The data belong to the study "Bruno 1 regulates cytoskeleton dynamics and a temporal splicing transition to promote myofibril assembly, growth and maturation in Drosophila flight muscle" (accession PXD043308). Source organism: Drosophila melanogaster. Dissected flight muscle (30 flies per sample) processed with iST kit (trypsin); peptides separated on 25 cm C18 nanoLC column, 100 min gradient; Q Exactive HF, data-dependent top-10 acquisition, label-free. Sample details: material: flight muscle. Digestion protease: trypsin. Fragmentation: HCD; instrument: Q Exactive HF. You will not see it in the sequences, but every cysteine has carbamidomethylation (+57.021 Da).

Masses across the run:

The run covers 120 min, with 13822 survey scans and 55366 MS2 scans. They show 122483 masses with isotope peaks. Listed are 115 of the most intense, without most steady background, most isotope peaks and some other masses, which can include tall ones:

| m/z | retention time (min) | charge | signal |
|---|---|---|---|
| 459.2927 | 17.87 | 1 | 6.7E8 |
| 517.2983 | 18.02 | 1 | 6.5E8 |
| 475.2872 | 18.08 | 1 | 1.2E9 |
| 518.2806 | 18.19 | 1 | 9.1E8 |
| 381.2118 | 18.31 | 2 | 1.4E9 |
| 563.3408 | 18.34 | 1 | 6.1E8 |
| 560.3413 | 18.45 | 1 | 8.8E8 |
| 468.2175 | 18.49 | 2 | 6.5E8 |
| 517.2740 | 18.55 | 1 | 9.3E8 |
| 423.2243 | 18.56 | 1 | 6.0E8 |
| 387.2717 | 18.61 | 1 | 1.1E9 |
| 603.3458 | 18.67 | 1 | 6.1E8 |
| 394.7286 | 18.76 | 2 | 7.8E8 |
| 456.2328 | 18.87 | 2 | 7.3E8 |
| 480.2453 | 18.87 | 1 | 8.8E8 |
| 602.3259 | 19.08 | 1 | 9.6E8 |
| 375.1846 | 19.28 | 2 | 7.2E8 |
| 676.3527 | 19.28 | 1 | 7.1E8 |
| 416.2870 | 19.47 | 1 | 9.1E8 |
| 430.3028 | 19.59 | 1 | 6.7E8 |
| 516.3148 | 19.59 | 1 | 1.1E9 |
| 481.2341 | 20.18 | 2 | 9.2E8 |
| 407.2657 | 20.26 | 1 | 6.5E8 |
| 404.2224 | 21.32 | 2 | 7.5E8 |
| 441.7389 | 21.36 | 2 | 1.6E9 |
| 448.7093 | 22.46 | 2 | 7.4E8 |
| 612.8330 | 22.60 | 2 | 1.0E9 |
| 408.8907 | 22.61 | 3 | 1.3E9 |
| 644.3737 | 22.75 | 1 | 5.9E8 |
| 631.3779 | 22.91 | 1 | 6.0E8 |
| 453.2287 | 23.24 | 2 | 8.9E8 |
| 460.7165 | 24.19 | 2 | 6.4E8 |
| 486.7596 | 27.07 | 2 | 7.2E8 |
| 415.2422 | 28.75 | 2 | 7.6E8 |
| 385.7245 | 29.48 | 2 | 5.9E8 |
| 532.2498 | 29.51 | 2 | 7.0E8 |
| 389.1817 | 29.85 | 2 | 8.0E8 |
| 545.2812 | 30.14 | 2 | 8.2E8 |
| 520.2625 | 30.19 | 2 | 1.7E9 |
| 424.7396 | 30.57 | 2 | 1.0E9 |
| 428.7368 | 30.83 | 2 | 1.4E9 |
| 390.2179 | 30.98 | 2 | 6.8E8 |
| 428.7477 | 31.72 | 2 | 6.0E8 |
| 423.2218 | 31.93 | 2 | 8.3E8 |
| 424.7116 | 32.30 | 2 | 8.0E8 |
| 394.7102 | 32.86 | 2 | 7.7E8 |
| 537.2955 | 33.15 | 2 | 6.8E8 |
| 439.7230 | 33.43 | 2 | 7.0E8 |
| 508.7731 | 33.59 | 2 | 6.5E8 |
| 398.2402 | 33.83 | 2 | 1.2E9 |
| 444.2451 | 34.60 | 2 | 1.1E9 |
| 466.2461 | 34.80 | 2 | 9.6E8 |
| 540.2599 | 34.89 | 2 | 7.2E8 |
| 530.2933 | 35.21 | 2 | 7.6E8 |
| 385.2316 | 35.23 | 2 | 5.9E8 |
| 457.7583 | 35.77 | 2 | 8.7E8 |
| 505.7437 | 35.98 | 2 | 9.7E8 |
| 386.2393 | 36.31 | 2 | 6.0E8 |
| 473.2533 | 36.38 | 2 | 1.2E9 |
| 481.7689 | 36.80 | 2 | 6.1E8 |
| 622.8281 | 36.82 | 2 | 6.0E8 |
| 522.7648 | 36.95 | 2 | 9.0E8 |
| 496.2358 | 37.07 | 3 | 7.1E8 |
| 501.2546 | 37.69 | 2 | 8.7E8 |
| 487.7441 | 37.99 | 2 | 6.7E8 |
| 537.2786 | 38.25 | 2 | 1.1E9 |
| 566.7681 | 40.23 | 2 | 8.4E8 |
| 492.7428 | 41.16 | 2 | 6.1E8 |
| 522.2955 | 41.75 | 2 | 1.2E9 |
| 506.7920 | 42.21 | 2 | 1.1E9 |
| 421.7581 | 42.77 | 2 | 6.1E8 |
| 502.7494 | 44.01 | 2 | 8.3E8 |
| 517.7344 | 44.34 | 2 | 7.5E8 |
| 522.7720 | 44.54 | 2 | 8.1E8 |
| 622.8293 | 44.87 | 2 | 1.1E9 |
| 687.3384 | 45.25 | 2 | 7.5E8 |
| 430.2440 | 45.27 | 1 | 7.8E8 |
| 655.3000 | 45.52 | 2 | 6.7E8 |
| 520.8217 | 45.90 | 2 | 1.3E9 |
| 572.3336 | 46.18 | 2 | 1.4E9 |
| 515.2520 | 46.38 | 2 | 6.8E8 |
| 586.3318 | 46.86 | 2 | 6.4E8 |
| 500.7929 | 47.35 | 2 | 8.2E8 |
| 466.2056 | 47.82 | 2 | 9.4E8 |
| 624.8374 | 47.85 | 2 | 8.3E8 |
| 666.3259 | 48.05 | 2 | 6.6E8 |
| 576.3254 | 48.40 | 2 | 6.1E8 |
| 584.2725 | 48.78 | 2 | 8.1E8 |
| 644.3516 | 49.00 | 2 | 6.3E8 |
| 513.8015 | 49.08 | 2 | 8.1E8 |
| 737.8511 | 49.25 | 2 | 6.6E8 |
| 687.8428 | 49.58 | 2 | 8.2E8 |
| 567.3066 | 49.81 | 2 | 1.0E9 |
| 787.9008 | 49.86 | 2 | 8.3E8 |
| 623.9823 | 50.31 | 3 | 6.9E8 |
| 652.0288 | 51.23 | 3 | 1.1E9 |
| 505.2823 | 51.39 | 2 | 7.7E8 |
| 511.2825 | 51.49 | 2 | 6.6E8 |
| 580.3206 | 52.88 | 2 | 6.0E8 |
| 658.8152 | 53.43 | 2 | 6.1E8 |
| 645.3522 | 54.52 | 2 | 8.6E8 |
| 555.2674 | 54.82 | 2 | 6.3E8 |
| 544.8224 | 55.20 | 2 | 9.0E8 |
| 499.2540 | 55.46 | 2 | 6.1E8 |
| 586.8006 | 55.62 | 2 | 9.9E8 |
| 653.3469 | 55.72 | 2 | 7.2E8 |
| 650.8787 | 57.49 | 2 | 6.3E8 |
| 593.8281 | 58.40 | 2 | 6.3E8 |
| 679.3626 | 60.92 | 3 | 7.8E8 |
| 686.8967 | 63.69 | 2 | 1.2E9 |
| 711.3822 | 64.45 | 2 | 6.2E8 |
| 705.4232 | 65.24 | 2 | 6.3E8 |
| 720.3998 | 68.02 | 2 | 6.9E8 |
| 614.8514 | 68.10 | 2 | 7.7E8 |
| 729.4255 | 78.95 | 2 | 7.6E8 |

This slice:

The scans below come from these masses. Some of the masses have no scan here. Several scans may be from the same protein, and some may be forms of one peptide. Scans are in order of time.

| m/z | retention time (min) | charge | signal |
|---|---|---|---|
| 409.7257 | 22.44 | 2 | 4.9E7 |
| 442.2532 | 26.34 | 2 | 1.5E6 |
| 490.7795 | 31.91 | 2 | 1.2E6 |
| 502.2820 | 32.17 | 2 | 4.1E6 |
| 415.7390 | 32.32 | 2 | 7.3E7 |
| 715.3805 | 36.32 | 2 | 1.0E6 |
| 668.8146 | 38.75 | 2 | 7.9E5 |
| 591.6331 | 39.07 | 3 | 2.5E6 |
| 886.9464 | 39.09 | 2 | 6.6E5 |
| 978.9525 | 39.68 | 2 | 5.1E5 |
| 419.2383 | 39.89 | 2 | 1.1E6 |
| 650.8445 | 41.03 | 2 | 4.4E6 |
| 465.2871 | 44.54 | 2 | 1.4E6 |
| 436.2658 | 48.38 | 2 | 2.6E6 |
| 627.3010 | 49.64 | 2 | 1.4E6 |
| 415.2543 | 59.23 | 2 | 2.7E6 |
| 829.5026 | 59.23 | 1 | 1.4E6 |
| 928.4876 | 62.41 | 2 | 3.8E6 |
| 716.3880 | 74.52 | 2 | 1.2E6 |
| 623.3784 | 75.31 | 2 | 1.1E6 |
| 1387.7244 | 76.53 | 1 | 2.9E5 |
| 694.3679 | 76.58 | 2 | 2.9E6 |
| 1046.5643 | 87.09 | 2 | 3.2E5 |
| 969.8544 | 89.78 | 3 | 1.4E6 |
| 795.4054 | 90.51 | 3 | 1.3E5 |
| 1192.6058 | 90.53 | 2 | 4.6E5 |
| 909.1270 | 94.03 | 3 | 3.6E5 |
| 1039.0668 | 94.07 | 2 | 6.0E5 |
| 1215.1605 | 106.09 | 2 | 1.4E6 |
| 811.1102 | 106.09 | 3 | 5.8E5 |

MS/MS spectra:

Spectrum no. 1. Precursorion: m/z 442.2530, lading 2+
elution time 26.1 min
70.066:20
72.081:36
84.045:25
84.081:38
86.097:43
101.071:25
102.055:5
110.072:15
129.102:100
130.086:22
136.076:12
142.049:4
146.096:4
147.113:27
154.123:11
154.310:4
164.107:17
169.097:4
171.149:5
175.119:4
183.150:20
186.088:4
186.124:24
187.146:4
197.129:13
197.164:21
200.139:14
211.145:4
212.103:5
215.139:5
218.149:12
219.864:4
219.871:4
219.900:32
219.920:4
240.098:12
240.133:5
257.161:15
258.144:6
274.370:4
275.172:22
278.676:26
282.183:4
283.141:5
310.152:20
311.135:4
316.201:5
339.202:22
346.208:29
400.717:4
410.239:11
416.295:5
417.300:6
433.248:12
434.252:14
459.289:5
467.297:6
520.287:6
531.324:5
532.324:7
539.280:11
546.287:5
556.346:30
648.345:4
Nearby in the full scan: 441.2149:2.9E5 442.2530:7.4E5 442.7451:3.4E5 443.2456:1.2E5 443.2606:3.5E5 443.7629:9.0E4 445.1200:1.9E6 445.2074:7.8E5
Proposed sequence: QGAAPIAGKA
Match confidence: 0.99
Competing matches: none close
From: V-type proton ATPase subunit H (VhaSFD, Q9V3J1)
Peak annotations:
218.149 y(2)
275.172 y(3)
346.208 y(4)
459.289 y(5)
556.346 y(6)
278.676 y(6)^2
186.088 b(2)
200.139 y(2)-18
257.161 y(3)-18
258.144 y(3)-17
240.098 b(3)-17
310.152 b(4)-18
311.135 b(4)-17
520.287 b(6)-18
648.345 b(8)-18
101.071 a(1)
433.248 precursor-18^2
240.133 int. AAP
282.183 int. API
339.202 int. PIAG
467.297 int. PIAGK
70.066 immonium P
84.045 immonium Q-17
84.081 immonium K-17
86.097 immonium L/I

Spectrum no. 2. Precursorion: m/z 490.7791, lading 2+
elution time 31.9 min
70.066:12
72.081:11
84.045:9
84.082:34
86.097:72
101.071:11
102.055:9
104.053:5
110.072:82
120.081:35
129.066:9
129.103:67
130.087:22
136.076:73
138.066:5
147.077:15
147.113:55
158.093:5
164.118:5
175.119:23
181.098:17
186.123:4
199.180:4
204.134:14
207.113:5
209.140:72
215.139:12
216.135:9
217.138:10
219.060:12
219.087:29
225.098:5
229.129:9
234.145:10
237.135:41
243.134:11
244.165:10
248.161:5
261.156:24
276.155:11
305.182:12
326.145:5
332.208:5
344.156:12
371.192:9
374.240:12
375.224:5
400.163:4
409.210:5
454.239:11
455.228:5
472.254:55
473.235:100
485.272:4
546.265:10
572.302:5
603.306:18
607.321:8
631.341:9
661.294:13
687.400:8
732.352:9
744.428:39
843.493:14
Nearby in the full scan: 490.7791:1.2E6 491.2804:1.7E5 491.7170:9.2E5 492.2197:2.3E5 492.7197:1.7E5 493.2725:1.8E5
Proposed sequence: HVLEQLGGK
Match confidence: 0.99
Competing matches: none close
From: V-type proton ATPase subunit H (VhaSFD, Q9V3J1)
Peak annotations:
147.113 y(1)
204.134 y(2)
261.156 y(3)
374.240 y(4)
631.341 y(6)
744.428 y(7)
843.493 y(8)
237.135 b(2)
607.321 b(5)
129.103 y(1)-18
130.087 y(1)-17
186.123 y(2)-18
485.272 y(5)-17
332.208 b(3)-18
409.210 b(8)-17^2
209.140 a(2)
371.192 int. LEQ
72.081 immonium V
84.045 immonium E-18
84.082 immonium K-17
86.097 immonium L/I
101.071 immonium Q
102.055 immonium E
110.072 immonium H

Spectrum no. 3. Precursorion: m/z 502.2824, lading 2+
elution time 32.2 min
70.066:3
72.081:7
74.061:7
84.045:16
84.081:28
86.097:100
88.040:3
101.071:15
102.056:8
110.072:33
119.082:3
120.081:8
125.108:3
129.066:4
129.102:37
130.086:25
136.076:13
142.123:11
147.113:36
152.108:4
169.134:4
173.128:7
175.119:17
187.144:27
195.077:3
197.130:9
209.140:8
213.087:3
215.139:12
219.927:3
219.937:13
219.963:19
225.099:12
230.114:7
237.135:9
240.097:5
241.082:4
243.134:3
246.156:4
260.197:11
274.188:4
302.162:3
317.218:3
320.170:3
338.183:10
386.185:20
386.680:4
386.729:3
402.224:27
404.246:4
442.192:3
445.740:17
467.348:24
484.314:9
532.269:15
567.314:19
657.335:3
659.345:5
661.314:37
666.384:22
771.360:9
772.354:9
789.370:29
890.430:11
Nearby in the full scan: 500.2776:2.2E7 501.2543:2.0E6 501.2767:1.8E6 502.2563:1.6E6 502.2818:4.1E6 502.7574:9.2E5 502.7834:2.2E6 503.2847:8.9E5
Proposed sequence: LSHVYSGLK
Match confidence: 0.99
Competing matches: none close
From: GH25853p (Dmel\CG10132, Q9VIU8)
Peak annotations:
147.113 y(1)
260.197 y(2)
317.218 y(3)
567.314 y(5)
666.384 y(6)
402.224 y(7)^2
445.740 y(8)^2
338.183 b(3)
129.102 y(1)-18
130.086 y(1)-17
320.170 b(3)-18
173.128 a(2)
209.140 int. HV-28
225.099 int. SH
237.135 int. HV
72.081 immonium V
84.081 immonium K-17
86.097 immonium L/I
110.072 immonium H
136.076 immonium Y

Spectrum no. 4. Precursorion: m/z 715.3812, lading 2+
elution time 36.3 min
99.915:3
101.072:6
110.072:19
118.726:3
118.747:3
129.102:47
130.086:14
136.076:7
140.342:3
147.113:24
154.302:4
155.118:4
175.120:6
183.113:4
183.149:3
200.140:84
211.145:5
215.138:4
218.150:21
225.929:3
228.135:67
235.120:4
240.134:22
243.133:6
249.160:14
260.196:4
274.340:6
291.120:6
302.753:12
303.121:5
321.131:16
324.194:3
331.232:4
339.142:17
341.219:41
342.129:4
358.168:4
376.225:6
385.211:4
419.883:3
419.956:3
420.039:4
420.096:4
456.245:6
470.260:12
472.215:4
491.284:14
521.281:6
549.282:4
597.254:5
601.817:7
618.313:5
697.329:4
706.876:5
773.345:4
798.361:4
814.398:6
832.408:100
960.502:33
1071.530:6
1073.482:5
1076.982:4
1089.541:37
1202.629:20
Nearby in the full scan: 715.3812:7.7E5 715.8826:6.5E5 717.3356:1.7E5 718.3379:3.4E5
Proposed sequence: NLIEKPEDSSVAK
Match confidence: 0.99
Competing matches: none close
From: V-type proton ATPase subunit H (VhaSFD, Q9V3J1)
Peak annotations:
147.113 y(1)
218.150 y(2)
491.284 y(5)
832.408 y(8)
960.502 y(9)
1089.541 y(10)
1202.629 y(11)
601.817 y(11)^2
228.135 b(2)
341.219 b(3)
470.260 b(4)
129.102 y(1)-18
130.086 y(1)-17
814.398 y(8)-18
1071.530 y(10)-18
324.194 b(3)-17
200.140 a(2)
215.138 int. IE-28
243.133 int. IE
342.129 int. PED

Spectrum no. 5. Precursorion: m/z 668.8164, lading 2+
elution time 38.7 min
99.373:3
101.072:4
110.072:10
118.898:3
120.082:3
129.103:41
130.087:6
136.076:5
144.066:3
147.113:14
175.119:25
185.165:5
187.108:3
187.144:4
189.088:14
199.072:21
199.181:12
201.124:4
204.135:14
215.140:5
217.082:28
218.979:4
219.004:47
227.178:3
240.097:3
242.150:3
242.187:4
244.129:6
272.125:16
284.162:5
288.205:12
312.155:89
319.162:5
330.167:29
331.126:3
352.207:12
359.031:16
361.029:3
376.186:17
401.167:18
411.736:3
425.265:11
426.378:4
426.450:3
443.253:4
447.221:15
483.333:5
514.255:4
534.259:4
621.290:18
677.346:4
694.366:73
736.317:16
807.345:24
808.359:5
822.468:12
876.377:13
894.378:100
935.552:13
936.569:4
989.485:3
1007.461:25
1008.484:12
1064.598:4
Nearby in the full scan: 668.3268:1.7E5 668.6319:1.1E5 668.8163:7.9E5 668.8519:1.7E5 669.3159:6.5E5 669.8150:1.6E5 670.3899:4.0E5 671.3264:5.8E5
Proposed sequence: DTLISADSSAGDGK
Match confidence: 0.99
Competing matches: none close
From: GH25853p (Dmel\CG10132, Q9VIU8)
Peak annotations:
147.113 y(1)
204.135 y(2)
319.162 y(3)
376.186 y(4)
447.221 y(5)
534.259 y(6)
621.290 y(7)
736.317 y(8)
807.345 y(9)
894.378 y(10)
1007.461 y(11)
217.082 b(2)
330.167 b(3)
443.253 b(4)
129.103 y(1)-18
130.087 y(1)-17
187.108 y(2)-17
876.377 y(10)-18
199.072 b(2)-18
312.155 b(3)-18
189.088 a(2)
187.144 int. TL-28
199.181 int. LI-28
201.124 int. IS
215.140 int. TL
227.178 int. LI
331.126 int. SAGD

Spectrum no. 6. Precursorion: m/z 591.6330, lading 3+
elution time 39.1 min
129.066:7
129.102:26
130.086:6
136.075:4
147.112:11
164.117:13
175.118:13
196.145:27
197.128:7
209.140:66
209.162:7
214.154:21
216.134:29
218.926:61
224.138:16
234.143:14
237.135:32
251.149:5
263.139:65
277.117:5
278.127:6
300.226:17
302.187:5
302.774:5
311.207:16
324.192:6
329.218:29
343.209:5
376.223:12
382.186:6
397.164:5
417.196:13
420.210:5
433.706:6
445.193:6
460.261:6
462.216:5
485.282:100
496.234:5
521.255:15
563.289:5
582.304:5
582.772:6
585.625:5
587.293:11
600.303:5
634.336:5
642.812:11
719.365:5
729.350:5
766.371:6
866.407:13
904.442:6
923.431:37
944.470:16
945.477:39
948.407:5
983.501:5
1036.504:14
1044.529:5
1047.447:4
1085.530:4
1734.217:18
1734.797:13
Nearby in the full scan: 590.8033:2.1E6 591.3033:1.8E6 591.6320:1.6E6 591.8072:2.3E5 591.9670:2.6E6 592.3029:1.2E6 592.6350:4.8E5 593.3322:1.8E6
Proposed sequence: QIVMQHLGHEDPNVR
Match confidence: 0.99
Competing matches: none close
From: V-type proton ATPase subunit H (VhaSFD, Q9V3J1)
Peak annotations:
175.118 y(1)
485.282 y(4)
600.303 y(5)
729.350 y(6)
866.407 y(7)
433.706 y(7)^2
923.431 y(8)
462.216 y(8)^2
1036.504 y(9)
766.371 y(13)^2
1044.529 b(9)
587.293 b(10)^2
642.812 y(11)-17^2
224.138 b(2)-18
324.192 b(3)-17
582.304 b(5)-18
719.365 b(6)-18
214.154 a(2)
585.625 precursor-18^3
397.164 int. MQH
496.234 int. VMQH
Further peaks fit a co-eluting peptide: HVYFITGESK/2 at m/z 590.80, with y(1) 147.112, y(2) 234.143, b(2) 237.135, y(4) 420.210, y(5) 521.255, y(6) 634.336, y(8) 944.470

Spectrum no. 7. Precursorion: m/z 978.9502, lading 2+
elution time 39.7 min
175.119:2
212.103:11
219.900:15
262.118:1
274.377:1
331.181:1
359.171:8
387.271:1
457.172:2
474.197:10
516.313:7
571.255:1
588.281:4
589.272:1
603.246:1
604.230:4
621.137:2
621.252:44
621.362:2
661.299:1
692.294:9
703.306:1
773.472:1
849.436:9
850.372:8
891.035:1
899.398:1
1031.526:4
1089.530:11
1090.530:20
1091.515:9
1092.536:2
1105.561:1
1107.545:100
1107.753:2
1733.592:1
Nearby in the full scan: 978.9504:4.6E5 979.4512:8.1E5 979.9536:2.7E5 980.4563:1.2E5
Proposed sequence: no peptide assigned

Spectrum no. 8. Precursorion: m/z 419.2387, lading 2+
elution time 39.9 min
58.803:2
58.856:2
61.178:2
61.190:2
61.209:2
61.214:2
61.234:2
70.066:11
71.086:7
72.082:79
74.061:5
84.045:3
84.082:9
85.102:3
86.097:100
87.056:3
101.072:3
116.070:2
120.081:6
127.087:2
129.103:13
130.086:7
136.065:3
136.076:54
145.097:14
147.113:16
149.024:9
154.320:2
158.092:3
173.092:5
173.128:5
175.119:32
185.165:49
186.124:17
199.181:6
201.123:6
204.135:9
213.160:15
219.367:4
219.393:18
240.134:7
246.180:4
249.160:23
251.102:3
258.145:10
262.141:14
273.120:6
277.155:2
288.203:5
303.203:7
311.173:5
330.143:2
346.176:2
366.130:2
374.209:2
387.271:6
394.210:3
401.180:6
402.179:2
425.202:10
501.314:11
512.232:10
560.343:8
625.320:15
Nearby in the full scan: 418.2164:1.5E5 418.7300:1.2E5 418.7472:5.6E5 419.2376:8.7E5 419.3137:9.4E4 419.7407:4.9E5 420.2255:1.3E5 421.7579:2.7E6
Proposed sequence: VLLSYDK
Match confidence: 0.98
Competing matches: none close
From: GH25853p (Dmel\CG10132, Q9VIU8)
Peak annotations:
147.113 y(1)
262.141 y(2)
425.202 y(3)
512.232 y(4)
625.320 y(5)
213.160 b(2)
129.103 y(1)-18
130.086 y(1)-17
185.165 a(2)
173.128 int. LS-28
201.123 int. LS
251.102 int. SY
366.130 int. SYD
72.082 immonium V
84.082 immonium K-17
86.097 immonium L/I
136.076 immonium Y

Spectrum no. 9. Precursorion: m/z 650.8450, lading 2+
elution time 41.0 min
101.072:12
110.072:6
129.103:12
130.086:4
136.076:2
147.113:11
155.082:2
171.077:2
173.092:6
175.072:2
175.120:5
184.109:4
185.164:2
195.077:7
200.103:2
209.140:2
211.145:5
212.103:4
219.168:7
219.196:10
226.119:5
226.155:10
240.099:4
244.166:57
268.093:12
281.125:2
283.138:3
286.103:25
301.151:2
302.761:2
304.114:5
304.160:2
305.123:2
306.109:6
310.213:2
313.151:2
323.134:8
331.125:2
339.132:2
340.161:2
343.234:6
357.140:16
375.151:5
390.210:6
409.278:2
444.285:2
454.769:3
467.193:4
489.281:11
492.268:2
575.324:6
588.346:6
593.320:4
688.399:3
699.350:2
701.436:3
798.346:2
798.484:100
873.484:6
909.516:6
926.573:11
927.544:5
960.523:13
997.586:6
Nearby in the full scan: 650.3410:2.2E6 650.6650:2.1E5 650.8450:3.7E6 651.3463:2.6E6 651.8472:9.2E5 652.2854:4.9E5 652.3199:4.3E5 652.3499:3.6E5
Proposed sequence: DSTAQPLVVSGAR
Match confidence: 0.99
Competing matches: none close
From: GH25853p (Dmel\CG10132, Q9VIU8)
Peak annotations:
175.120 y(1)
390.210 y(4)
489.281 y(5)
588.346 y(6)
701.436 y(7)
798.484 y(8)
997.586 y(10)
304.114 b(3)
375.151 b(4)
909.516 y(9)-17
454.769 y(9)-18^2
286.103 b(3)-18
357.140 b(4)-18
175.072 a(2)
155.082 int. TA-18
173.092 int. TA
200.103 int. AQ
211.145 int. PL
226.119 int. QP
301.151 int. TAQ
310.213 int. PLV
409.278 int. PLVV
101.072 immonium Q

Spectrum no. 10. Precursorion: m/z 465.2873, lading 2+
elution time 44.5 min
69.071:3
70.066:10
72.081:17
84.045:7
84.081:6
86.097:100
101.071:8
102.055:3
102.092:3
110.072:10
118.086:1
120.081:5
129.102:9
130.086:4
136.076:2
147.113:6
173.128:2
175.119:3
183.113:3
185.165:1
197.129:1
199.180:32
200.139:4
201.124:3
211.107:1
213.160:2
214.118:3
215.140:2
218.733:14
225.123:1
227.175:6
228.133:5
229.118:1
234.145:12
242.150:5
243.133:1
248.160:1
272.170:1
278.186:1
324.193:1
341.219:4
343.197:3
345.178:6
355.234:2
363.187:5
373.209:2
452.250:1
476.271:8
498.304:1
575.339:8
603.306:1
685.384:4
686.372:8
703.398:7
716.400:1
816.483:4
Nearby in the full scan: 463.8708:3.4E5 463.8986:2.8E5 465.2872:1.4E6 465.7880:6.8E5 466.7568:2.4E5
Proposed sequence: ILQVLESK
Match confidence: 0.99
Competing matches: none close
From: GH25853p (Dmel\CG10132, Q9VIU8)
Peak annotations:
147.113 y(1)
234.145 y(2)
363.187 y(3)
476.271 y(4)
575.339 y(5)
703.398 y(6)
816.483 y(7)
227.175 b(2)
355.234 b(3)
129.102 y(1)-18
130.086 y(1)-17
345.178 y(3)-18
685.384 y(6)-18
686.372 y(6)-17
343.197 y(6)-18^2
199.180 a(2)
185.165 int. VL-28
200.139 int. QV-28
213.160 int. VL
215.140 int. LE-28
225.123 int. LE-18
228.133 int. QV
242.150 int. LQ
243.133 int. LE
341.219 int. LQV
72.081 immonium V
84.045 immonium E-18
84.081 immonium K-17
86.097 immonium L/I
101.071 immonium Q
102.055 immonium E

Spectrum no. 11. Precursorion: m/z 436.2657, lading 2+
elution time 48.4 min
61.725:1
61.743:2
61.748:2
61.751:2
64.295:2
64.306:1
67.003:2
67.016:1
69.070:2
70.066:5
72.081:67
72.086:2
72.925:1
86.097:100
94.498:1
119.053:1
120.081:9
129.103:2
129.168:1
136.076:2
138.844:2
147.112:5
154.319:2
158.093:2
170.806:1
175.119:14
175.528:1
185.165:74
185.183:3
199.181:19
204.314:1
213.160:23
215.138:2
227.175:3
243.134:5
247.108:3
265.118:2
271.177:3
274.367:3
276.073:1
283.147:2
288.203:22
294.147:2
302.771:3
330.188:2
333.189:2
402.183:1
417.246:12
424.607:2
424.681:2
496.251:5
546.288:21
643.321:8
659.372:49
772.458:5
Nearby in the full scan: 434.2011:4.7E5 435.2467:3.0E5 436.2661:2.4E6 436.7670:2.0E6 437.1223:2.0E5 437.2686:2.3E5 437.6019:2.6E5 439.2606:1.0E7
Proposed sequence: VLLEELR
Match confidence: 0.99
Competing matches: none close
From: GH25853p (Dmel\CG10132, Q9VIU8)
Peak annotations:
175.119 y(1)
288.203 y(2)
417.246 y(3)
546.288 y(4)
659.372 y(5)
330.188 y(5)^2
772.458 y(6)
213.160 b(2)
158.093 y(1)-17
271.177 y(2)-17
185.165 a(2)
199.181 int. LL-28
215.138 int. LE-28
227.175 int. LL
243.134 int. LE
72.081 immonium V
86.097 immonium L/I

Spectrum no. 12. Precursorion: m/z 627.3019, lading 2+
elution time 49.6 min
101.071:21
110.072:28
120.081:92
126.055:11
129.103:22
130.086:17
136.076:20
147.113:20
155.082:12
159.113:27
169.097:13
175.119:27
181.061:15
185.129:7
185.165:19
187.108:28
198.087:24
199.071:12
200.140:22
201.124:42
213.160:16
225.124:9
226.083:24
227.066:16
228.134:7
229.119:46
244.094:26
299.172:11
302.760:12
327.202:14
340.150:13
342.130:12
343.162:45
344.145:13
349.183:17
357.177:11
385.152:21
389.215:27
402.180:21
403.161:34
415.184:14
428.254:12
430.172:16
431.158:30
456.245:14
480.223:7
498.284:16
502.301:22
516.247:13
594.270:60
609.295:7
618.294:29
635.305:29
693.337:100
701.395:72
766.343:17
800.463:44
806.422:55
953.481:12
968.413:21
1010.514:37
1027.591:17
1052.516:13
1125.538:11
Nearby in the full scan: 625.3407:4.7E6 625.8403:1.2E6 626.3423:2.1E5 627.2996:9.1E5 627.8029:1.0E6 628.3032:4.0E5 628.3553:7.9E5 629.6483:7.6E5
Proposed sequence: QDGFIVNMSSR
Match confidence: 0.99
Competing matches: none close
From: V-type proton ATPase subunit H (VhaSFD, Q9V3J1)
Peak annotations:
175.119 y(1)
349.183 y(3)
480.223 y(4)
594.270 y(5)
693.337 y(6)
806.422 y(7)
953.481 y(8)
1010.514 y(9)
1125.538 y(10)
244.094 b(2)
226.083 b(2)-18
227.066 b(2)-17
430.172 b(4)-18
431.158 b(4)-17
101.071 a(1)
618.294 precursor-18^2
327.202 int. IVN
120.081 immonium F

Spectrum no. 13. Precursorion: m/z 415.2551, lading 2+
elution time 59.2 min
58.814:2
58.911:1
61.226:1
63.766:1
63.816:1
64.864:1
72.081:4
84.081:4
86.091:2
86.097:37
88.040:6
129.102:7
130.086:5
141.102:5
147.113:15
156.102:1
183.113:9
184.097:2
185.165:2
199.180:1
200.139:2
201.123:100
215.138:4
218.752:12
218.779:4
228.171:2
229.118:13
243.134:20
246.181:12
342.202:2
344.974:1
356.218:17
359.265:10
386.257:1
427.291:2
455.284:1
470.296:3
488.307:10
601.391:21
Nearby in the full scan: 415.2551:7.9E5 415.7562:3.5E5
Proposed sequence: DLLELVK
Match confidence: 0.99
Competing matches: none close
From: Calbindin-32 (Cbp53E, P41044)
Peak annotations:
147.113 y(1)
246.181 y(2)
359.265 y(3)
488.307 y(4)
601.391 y(5)
229.118 b(2)
342.202 b(3)
129.102 y(1)-18
130.086 y(1)-17
228.171 y(2)-18
470.296 y(4)-18
88.040 a(1)
201.123 a(2)
215.138 int. LE-28
243.134 int. LE
356.218 int. LLE
455.284 int. LELV
72.081 immonium V
84.081 immonium K-17
86.097 immonium L/I

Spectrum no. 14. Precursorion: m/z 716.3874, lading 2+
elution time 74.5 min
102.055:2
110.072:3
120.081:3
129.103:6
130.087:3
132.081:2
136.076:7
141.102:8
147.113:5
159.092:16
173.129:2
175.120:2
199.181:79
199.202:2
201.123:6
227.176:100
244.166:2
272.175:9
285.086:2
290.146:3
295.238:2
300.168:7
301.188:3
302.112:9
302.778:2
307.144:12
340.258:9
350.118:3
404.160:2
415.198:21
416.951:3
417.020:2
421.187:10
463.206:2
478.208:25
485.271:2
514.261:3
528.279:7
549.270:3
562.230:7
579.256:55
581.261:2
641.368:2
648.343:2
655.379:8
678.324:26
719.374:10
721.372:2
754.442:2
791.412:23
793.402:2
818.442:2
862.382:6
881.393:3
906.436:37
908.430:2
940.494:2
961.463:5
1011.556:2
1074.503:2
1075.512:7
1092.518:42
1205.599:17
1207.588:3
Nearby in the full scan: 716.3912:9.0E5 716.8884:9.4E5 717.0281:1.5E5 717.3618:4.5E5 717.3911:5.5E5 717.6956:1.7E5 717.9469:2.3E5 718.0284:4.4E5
Proposed sequence: ILIWDLVTGNCK
Match confidence: 0.99
Competing matches: none close
From: GH25853p (Dmel\CG10132, Q9VIU8)
Peak annotations:
147.113 y(1)
307.144 y(2)
421.187 y(3)
478.208 y(4)
579.256 y(5)
678.324 y(6)
791.412 y(7)
906.436 y(8)
1092.518 y(9)
1205.599 y(10)
227.176 b(2)
340.258 b(3)
641.368 b(5)
754.442 b(6)
129.103 y(1)-18
130.087 y(1)-17
404.160 y(3)-17
562.230 y(5)-17
1074.503 y(9)-18
199.181 a(2)
173.129 int. VT-28
201.123 int. VT
302.112 int. WD
415.198 int. IWD
528.279 int. LIWD
159.092 immonium W

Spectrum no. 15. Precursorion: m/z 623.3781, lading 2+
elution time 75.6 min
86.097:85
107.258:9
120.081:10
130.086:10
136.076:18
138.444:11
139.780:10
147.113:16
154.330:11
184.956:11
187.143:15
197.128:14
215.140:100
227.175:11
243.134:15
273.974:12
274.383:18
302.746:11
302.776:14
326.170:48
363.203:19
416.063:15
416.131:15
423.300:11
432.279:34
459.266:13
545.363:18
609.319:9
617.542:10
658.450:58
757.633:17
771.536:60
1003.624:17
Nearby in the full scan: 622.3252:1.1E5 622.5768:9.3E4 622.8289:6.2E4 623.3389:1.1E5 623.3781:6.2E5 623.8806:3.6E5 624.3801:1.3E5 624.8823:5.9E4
Proposed sequence: ELTMILLTLAK
Match confidence: 0.99
Competing matches: none close
From: Calbindin-32 (Cbp53E, P41044)
Peak annotations:
147.113 y(1)
432.279 y(4)
545.363 y(5)
658.450 y(6)
771.536 y(7)
1003.624 y(9)
243.134 b(2)
130.086 y(1)-17
326.170 b(3)-18
215.140 a(2)
227.175 int. IL
459.266 int. LTMI
86.097 immonium L/I

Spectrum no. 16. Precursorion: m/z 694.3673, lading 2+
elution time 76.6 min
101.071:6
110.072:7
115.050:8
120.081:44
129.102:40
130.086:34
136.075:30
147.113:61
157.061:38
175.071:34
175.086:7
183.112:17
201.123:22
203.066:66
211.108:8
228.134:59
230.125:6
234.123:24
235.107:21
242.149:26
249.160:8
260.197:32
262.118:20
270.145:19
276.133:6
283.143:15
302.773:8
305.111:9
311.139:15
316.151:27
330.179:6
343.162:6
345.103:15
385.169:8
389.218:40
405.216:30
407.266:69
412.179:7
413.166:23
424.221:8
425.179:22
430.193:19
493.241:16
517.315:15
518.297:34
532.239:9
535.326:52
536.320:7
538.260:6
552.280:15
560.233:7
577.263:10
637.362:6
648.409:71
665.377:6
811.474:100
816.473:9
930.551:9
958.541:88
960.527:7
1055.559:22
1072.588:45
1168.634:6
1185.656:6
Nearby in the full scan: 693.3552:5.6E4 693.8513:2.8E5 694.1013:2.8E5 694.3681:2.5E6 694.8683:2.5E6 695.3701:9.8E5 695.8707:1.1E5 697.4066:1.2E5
Proposed sequence: SDLNFYLQFLK
Match confidence: 0.99
Competing matches: none close
From: V-type proton ATPase subunit H (VhaSFD, Q9V3J1)
Peak annotations:
147.113 y(1)
260.197 y(2)
407.266 y(3)
535.326 y(4)
648.409 y(5)
811.474 y(6)
958.541 y(7)
1072.588 y(8)
203.066 b(2)
316.151 b(3)
430.193 b(4)
577.263 b(5)
129.102 y(1)-18
130.086 y(1)-17
517.315 y(4)-18
518.297 y(4)-17
1055.559 y(8)-17
1168.634 y(9)-17
412.179 b(4)-18
413.166 b(4)-17
560.233 b(5)-17
175.071 a(2)
228.134 int. LN
234.123 int. NF-28
242.149 int. LQ
262.118 int. NF
276.133 int. QF
283.143 int. FY-28
311.139 int. FY
343.162 int. DLN
389.218 int. LQF
405.216 int. YLQ
424.221 int. FYL
425.179 int. NFY
552.280 int. FYLQ
101.071 immonium Q
120.081 immonium F
136.075 immonium Y

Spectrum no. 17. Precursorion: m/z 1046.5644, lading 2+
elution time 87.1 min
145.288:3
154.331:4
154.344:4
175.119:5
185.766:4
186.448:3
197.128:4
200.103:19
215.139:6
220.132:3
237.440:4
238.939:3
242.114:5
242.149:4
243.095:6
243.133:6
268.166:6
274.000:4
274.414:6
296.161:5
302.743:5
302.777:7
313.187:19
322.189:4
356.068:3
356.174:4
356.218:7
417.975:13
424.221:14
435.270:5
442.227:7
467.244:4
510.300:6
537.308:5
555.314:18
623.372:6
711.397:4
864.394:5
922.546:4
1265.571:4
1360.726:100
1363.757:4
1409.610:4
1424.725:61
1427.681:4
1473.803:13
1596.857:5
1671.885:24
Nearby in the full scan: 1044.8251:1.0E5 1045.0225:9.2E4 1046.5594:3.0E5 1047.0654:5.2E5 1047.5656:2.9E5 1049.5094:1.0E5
Proposed sequence: ELAQLLPM(ox)EENFLLLFR
Match confidence: 0.95
Competing matches: none close
From: Calbindin-32 (Cbp53E, P41044)
Peak annotations:
175.119 y(1)
322.189 y(2)
435.270 y(3)
922.546 y(7)
1424.725 y(11)
243.133 b(2)
442.227 b(4)
555.314 b(5)
1360.726 y(11)-64
1473.803 y(12)-64
296.161 b(3)-18
424.221 b(4)-18
537.308 b(5)-18
215.139 a(2)
313.187 int. LAQ

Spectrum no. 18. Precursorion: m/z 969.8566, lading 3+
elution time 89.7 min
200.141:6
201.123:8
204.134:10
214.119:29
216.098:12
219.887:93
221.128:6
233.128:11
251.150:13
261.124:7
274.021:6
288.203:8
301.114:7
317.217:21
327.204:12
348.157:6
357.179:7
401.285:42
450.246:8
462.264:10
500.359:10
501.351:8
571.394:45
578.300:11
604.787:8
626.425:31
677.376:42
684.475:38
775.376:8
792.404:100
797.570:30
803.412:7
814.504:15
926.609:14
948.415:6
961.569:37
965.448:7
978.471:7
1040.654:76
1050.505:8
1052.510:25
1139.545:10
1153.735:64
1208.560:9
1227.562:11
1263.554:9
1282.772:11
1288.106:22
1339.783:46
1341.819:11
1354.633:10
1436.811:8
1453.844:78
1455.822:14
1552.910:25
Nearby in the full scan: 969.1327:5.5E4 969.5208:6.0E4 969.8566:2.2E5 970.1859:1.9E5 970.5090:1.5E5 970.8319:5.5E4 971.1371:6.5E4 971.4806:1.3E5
Proposed sequence: LHAQQVDPYSSQVNGELNELLAVLLR via the M+1 peak
Match confidence: 0.99
Competing matches: none close
From: GH25853p (Dmel\CG10132, Q9VIU8)
Peak annotations:
288.203 y(2)
401.285 y(3)
500.359 y(4)
571.394 y(5)
684.475 y(6)
797.570 y(7)
926.609 y(8)
1040.654 y(9)
1153.735 y(10)
1282.772 y(11)
1339.783 y(12)
1453.844 y(13)
1552.910 y(14)
251.150 b(2)
450.246 b(4)
578.300 b(5)
677.376 b(6)
792.404 b(7)
1052.510 b(9)
1139.545 b(10)
1354.633 b(12)
1436.811 y(13)-17
775.376 b(7)-17
1208.560 b(11)-18
604.787 b(11)-18^2
214.119 int. VN
216.098 int. SQ
233.128 int. PY-28
261.124 int. PY
301.114 int. NGE
348.157 int. PYS
357.179 int. ELN

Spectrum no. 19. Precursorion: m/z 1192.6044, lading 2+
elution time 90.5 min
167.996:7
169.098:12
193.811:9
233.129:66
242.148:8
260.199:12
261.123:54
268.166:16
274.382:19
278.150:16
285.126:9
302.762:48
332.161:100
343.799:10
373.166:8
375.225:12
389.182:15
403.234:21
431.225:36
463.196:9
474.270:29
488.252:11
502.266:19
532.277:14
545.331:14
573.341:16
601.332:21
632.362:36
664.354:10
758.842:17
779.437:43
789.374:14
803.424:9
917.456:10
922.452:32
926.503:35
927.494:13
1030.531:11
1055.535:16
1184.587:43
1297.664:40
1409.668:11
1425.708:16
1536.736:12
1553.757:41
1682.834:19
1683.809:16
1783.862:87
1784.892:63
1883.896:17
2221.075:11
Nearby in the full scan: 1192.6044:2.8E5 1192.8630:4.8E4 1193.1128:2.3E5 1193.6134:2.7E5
Proposed sequence: GLPYAVTEQQIEEFFSGLDIK
Match confidence: 0.99
Competing matches: none close
From: Glorund, isoform D (glo, A0ACD4DAT6)
Peak annotations:
260.199 y(2)
375.225 y(3)
545.331 y(5)
632.362 y(6)
779.437 y(7)
926.503 y(8)
1055.535 y(9)
1184.587 y(10)
1297.664 y(11)
1425.708 y(12)
1553.757 y(13)
1682.834 y(14)
1783.862 y(15)
268.166 b(3)
431.225 b(4)
502.266 b(5)
601.332 b(6)
1536.736 y(13)-17
2221.075 b(20)-17
403.234 a(4)
474.270 a(5)
573.341 a(6)
233.129 int. PY-28
242.148 int. QI
261.123 int. PY
332.161 int. PYA
532.277 int. PYAVT

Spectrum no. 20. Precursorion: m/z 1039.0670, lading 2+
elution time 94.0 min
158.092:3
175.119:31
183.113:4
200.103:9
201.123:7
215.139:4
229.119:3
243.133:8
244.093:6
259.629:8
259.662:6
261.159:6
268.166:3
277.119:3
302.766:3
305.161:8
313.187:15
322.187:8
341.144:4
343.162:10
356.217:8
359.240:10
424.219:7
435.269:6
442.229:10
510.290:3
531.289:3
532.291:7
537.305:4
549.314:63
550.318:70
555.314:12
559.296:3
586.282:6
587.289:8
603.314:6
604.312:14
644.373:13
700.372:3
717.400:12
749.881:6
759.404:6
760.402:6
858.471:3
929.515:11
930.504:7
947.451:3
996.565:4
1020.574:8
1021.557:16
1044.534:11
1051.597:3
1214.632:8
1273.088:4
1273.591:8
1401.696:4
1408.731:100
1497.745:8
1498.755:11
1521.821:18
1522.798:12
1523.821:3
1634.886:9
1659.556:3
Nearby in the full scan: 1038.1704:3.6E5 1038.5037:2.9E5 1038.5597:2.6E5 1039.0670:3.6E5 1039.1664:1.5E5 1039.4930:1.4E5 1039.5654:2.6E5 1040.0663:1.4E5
Proposed sequence: ELAQLLPMEENFLLLFR via the M+1 peak
Match confidence: 0.99
Competing matches: none close
From: Calbindin-32 (Cbp53E, P41044)
Peak annotations:
175.119 y(1)
322.187 y(2)
435.269 y(3)
1051.597 y(8)
1408.731 y(11)
1521.821 y(12)
1634.886 y(13)
243.133 b(2)
442.229 b(4)
555.314 b(5)
158.092 y(1)-17
305.161 y(2)-17
424.219 b(4)-18
537.305 b(5)-18
215.139 a(2)
313.187 int. LAQ

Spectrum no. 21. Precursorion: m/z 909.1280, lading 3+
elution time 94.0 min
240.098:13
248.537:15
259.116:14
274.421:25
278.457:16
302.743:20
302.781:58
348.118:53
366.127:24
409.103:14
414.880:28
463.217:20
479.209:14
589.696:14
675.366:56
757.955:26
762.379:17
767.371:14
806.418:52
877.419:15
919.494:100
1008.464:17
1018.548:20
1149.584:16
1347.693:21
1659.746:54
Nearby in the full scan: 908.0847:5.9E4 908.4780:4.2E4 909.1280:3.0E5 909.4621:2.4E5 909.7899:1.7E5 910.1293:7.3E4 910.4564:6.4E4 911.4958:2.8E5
Proposed sequence: DSYLTTVVEQEINNTVLMSQELAK
Match confidence: 0.90
Competing matches: none close
From: GH25853p (Dmel\CG10132, Q9VIU8)
Peak annotations:
675.366 y(6)
806.418 y(7)
919.494 y(8)
1018.548 y(9)
1347.693 y(12)
366.127 b(3)
479.209 b(4)
348.118 b(3)-18
762.379 b(7)-18

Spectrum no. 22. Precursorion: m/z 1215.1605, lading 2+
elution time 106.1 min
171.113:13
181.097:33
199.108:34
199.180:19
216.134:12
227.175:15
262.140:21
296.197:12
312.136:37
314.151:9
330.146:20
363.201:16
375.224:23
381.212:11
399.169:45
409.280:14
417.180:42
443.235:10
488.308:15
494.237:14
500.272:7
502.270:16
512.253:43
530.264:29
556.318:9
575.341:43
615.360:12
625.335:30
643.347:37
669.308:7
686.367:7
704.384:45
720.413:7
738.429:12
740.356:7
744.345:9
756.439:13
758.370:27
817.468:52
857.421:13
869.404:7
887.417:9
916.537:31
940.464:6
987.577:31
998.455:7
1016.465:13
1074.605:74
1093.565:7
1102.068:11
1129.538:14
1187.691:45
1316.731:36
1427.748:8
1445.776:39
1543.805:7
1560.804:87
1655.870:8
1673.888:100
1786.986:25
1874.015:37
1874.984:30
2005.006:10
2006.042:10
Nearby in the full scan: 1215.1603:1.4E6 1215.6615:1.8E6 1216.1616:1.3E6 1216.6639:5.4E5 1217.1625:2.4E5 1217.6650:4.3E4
Proposed sequence: LLPTMSILDEELSAVIESLLDK
Match confidence: 0.99
Competing matches: none close
From: GH25853p (Dmel\CG10132, Q9VIU8)
Peak annotations:
262.140 y(2)
375.224 y(3)
488.308 y(4)
575.341 y(5)
704.384 y(6)
817.468 y(7)
916.537 y(8)
987.577 y(9)
1074.605 y(10)
1187.691 y(11)
1316.731 y(12)
1445.776 y(13)
1560.804 y(14)
1673.888 y(15)
1786.986 y(16)
1874.015 y(17)
1102.068 y(20)^2
227.175 b(2)
556.318 b(5)
643.347 b(6)
756.439 b(7)
686.367 y(6)-18
1655.870 y(15)-18
1093.565 y(20)-17^2
625.335 b(6)-18
738.429 b(7)-18
199.180 a(2)
171.113 int. AV
181.097 int. PT-18
199.108 int. PT
312.136 int. PTM-18
330.146 int. PTM
417.180 int. PTMS
443.235 int. LPTM
530.264 int. PTMSI

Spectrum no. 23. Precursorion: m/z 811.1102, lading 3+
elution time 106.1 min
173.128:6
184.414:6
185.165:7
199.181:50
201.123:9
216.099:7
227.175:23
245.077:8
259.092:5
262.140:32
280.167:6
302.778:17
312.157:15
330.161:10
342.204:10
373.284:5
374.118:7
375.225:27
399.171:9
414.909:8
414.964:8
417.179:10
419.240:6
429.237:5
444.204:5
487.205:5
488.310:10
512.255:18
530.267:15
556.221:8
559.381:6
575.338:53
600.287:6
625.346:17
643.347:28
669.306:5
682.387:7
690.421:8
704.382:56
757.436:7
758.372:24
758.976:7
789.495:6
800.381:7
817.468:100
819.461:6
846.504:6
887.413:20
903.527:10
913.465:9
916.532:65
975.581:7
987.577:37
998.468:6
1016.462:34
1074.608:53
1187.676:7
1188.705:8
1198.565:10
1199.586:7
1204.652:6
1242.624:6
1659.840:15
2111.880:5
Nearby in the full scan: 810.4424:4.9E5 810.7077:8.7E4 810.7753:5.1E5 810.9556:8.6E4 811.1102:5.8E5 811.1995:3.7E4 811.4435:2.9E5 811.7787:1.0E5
Proposed sequence: LLPTMSILDEELSAVIESLLDK via the M+2 peak
Match confidence: 0.99
Competing matches: none close
From: GH25853p (Dmel\CG10132, Q9VIU8)
Peak annotations:
262.140 y(2)
375.225 y(3)
488.310 y(4)
575.338 y(5)
704.382 y(6)
817.468 y(7)
916.532 y(8)
987.577 y(9)
1074.608 y(10)
1187.676 y(11)
227.175 b(2)
643.347 b(6)
1242.624 b(11)
625.346 b(6)-18
199.181 a(2)
173.128 int. SI-28
201.123 int. SI
245.077 int. DE
259.092 int. EE
342.204 int. ILD
374.118 int. DEE
417.179 int. PTMS
429.237 int. SILD
487.205 int. LDEE
530.267 int. PTMSI

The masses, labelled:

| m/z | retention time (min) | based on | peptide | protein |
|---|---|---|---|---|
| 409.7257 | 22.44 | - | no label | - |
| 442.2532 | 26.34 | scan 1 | QGAAPIAGKA | VhaSFD |
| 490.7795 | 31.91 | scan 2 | HVLEQLGGK | VhaSFD |
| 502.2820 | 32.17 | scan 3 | LSHVYSGLK | GH25853p (Q9VIU8) |
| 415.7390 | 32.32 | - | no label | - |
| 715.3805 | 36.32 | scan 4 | NLIEKPEDSSVAK | VhaSFD |
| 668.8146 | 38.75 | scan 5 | DTLISADSSAGDGK | GH25853p (Q9VIU8) |
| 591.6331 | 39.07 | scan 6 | QIVMQHLGHEDPNVR | VhaSFD |
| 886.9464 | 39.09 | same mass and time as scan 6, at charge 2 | QIVMQHLGHEDPNVR | VhaSFD |
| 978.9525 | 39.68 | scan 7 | no label | - |
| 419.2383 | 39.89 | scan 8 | VLLSYDK | GH25853p (Q9VIU8) |
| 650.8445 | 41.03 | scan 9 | DSTAQPLVVSGAR | GH25853p (Q9VIU8) |
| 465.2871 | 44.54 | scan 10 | ILQVLESK | GH25853p (Q9VIU8) |
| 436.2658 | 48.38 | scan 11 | VLLEELR | GH25853p (Q9VIU8) |
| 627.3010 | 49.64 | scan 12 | QDGFIVNMSSR | VhaSFD |
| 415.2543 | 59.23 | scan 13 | DLLELVK | Cbp53E |
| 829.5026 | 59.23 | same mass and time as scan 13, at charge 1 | DLLELVK | Cbp53E |
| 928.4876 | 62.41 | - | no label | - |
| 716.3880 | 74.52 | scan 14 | ILIWDLVTGNCK | GH25853p (Q9VIU8) |
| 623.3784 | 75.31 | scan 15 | ELTMILLTLAK | Cbp53E |
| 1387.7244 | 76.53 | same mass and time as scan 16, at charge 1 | SDLNFYLQFLK | VhaSFD |
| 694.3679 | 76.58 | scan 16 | SDLNFYLQFLK | VhaSFD |
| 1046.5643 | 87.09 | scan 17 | ELAQLLPM(ox)EENFLLLFR | Cbp53E |
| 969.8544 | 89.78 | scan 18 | LHAQQVDPYSSQVNGELNELLAVLLR via the M+1 peak | GH25853p (Q9VIU8) |
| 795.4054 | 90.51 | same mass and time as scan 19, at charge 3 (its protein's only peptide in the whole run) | GLPYAVTEQQIEEFFSGLDIK | glo (rests on one peptide) |
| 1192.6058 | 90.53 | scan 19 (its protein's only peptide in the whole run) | GLPYAVTEQQIEEFFSGLDIK | glo (rests on one peptide) |
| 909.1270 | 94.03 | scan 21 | DSYLTTVVEQEINNTVLMSQELAK | GH25853p (Q9VIU8) |
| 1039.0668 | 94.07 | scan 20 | ELAQLLPMEENFLLLFR via the M+1 peak | Cbp53E |
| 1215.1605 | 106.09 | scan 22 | LLPTMSILDEELSAVIESLLDK | GH25853p (Q9VIU8) |
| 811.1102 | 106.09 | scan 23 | LLPTMSILDEELSAVIESLLDK via the M+2 peak | GH25853p (Q9VIU8) |

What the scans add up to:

- Scans 1, 2, 4, 6, 12 and 16: 6 peptides of V-type proton ATPase subunit H (VhaSFD, Q9V3J1). These scans cover residues 130-140, 156-166, 270-282, 405-428 and 459-468 of its 468 residues.
- Scans 3, 5, 8, 9, 10, 11, 14, 18, 21, 22 and 23: 10 peptides of GH25853p (Dmel\CG10132, Q9VIU8). These scans cover residues 35-48, 291-316, 324-347, 376-384, 395-416, 441-447, 475-487, 708-715, 1237-1248 and 1269-1275 of its 1361 residues.
- Scans 13, 15, 17 and 20: 3 peptides of Calbindin-32 (Cbp53E, P41044). These scans cover residues 109-125, 255-261 and 293-303 of its 310 residues.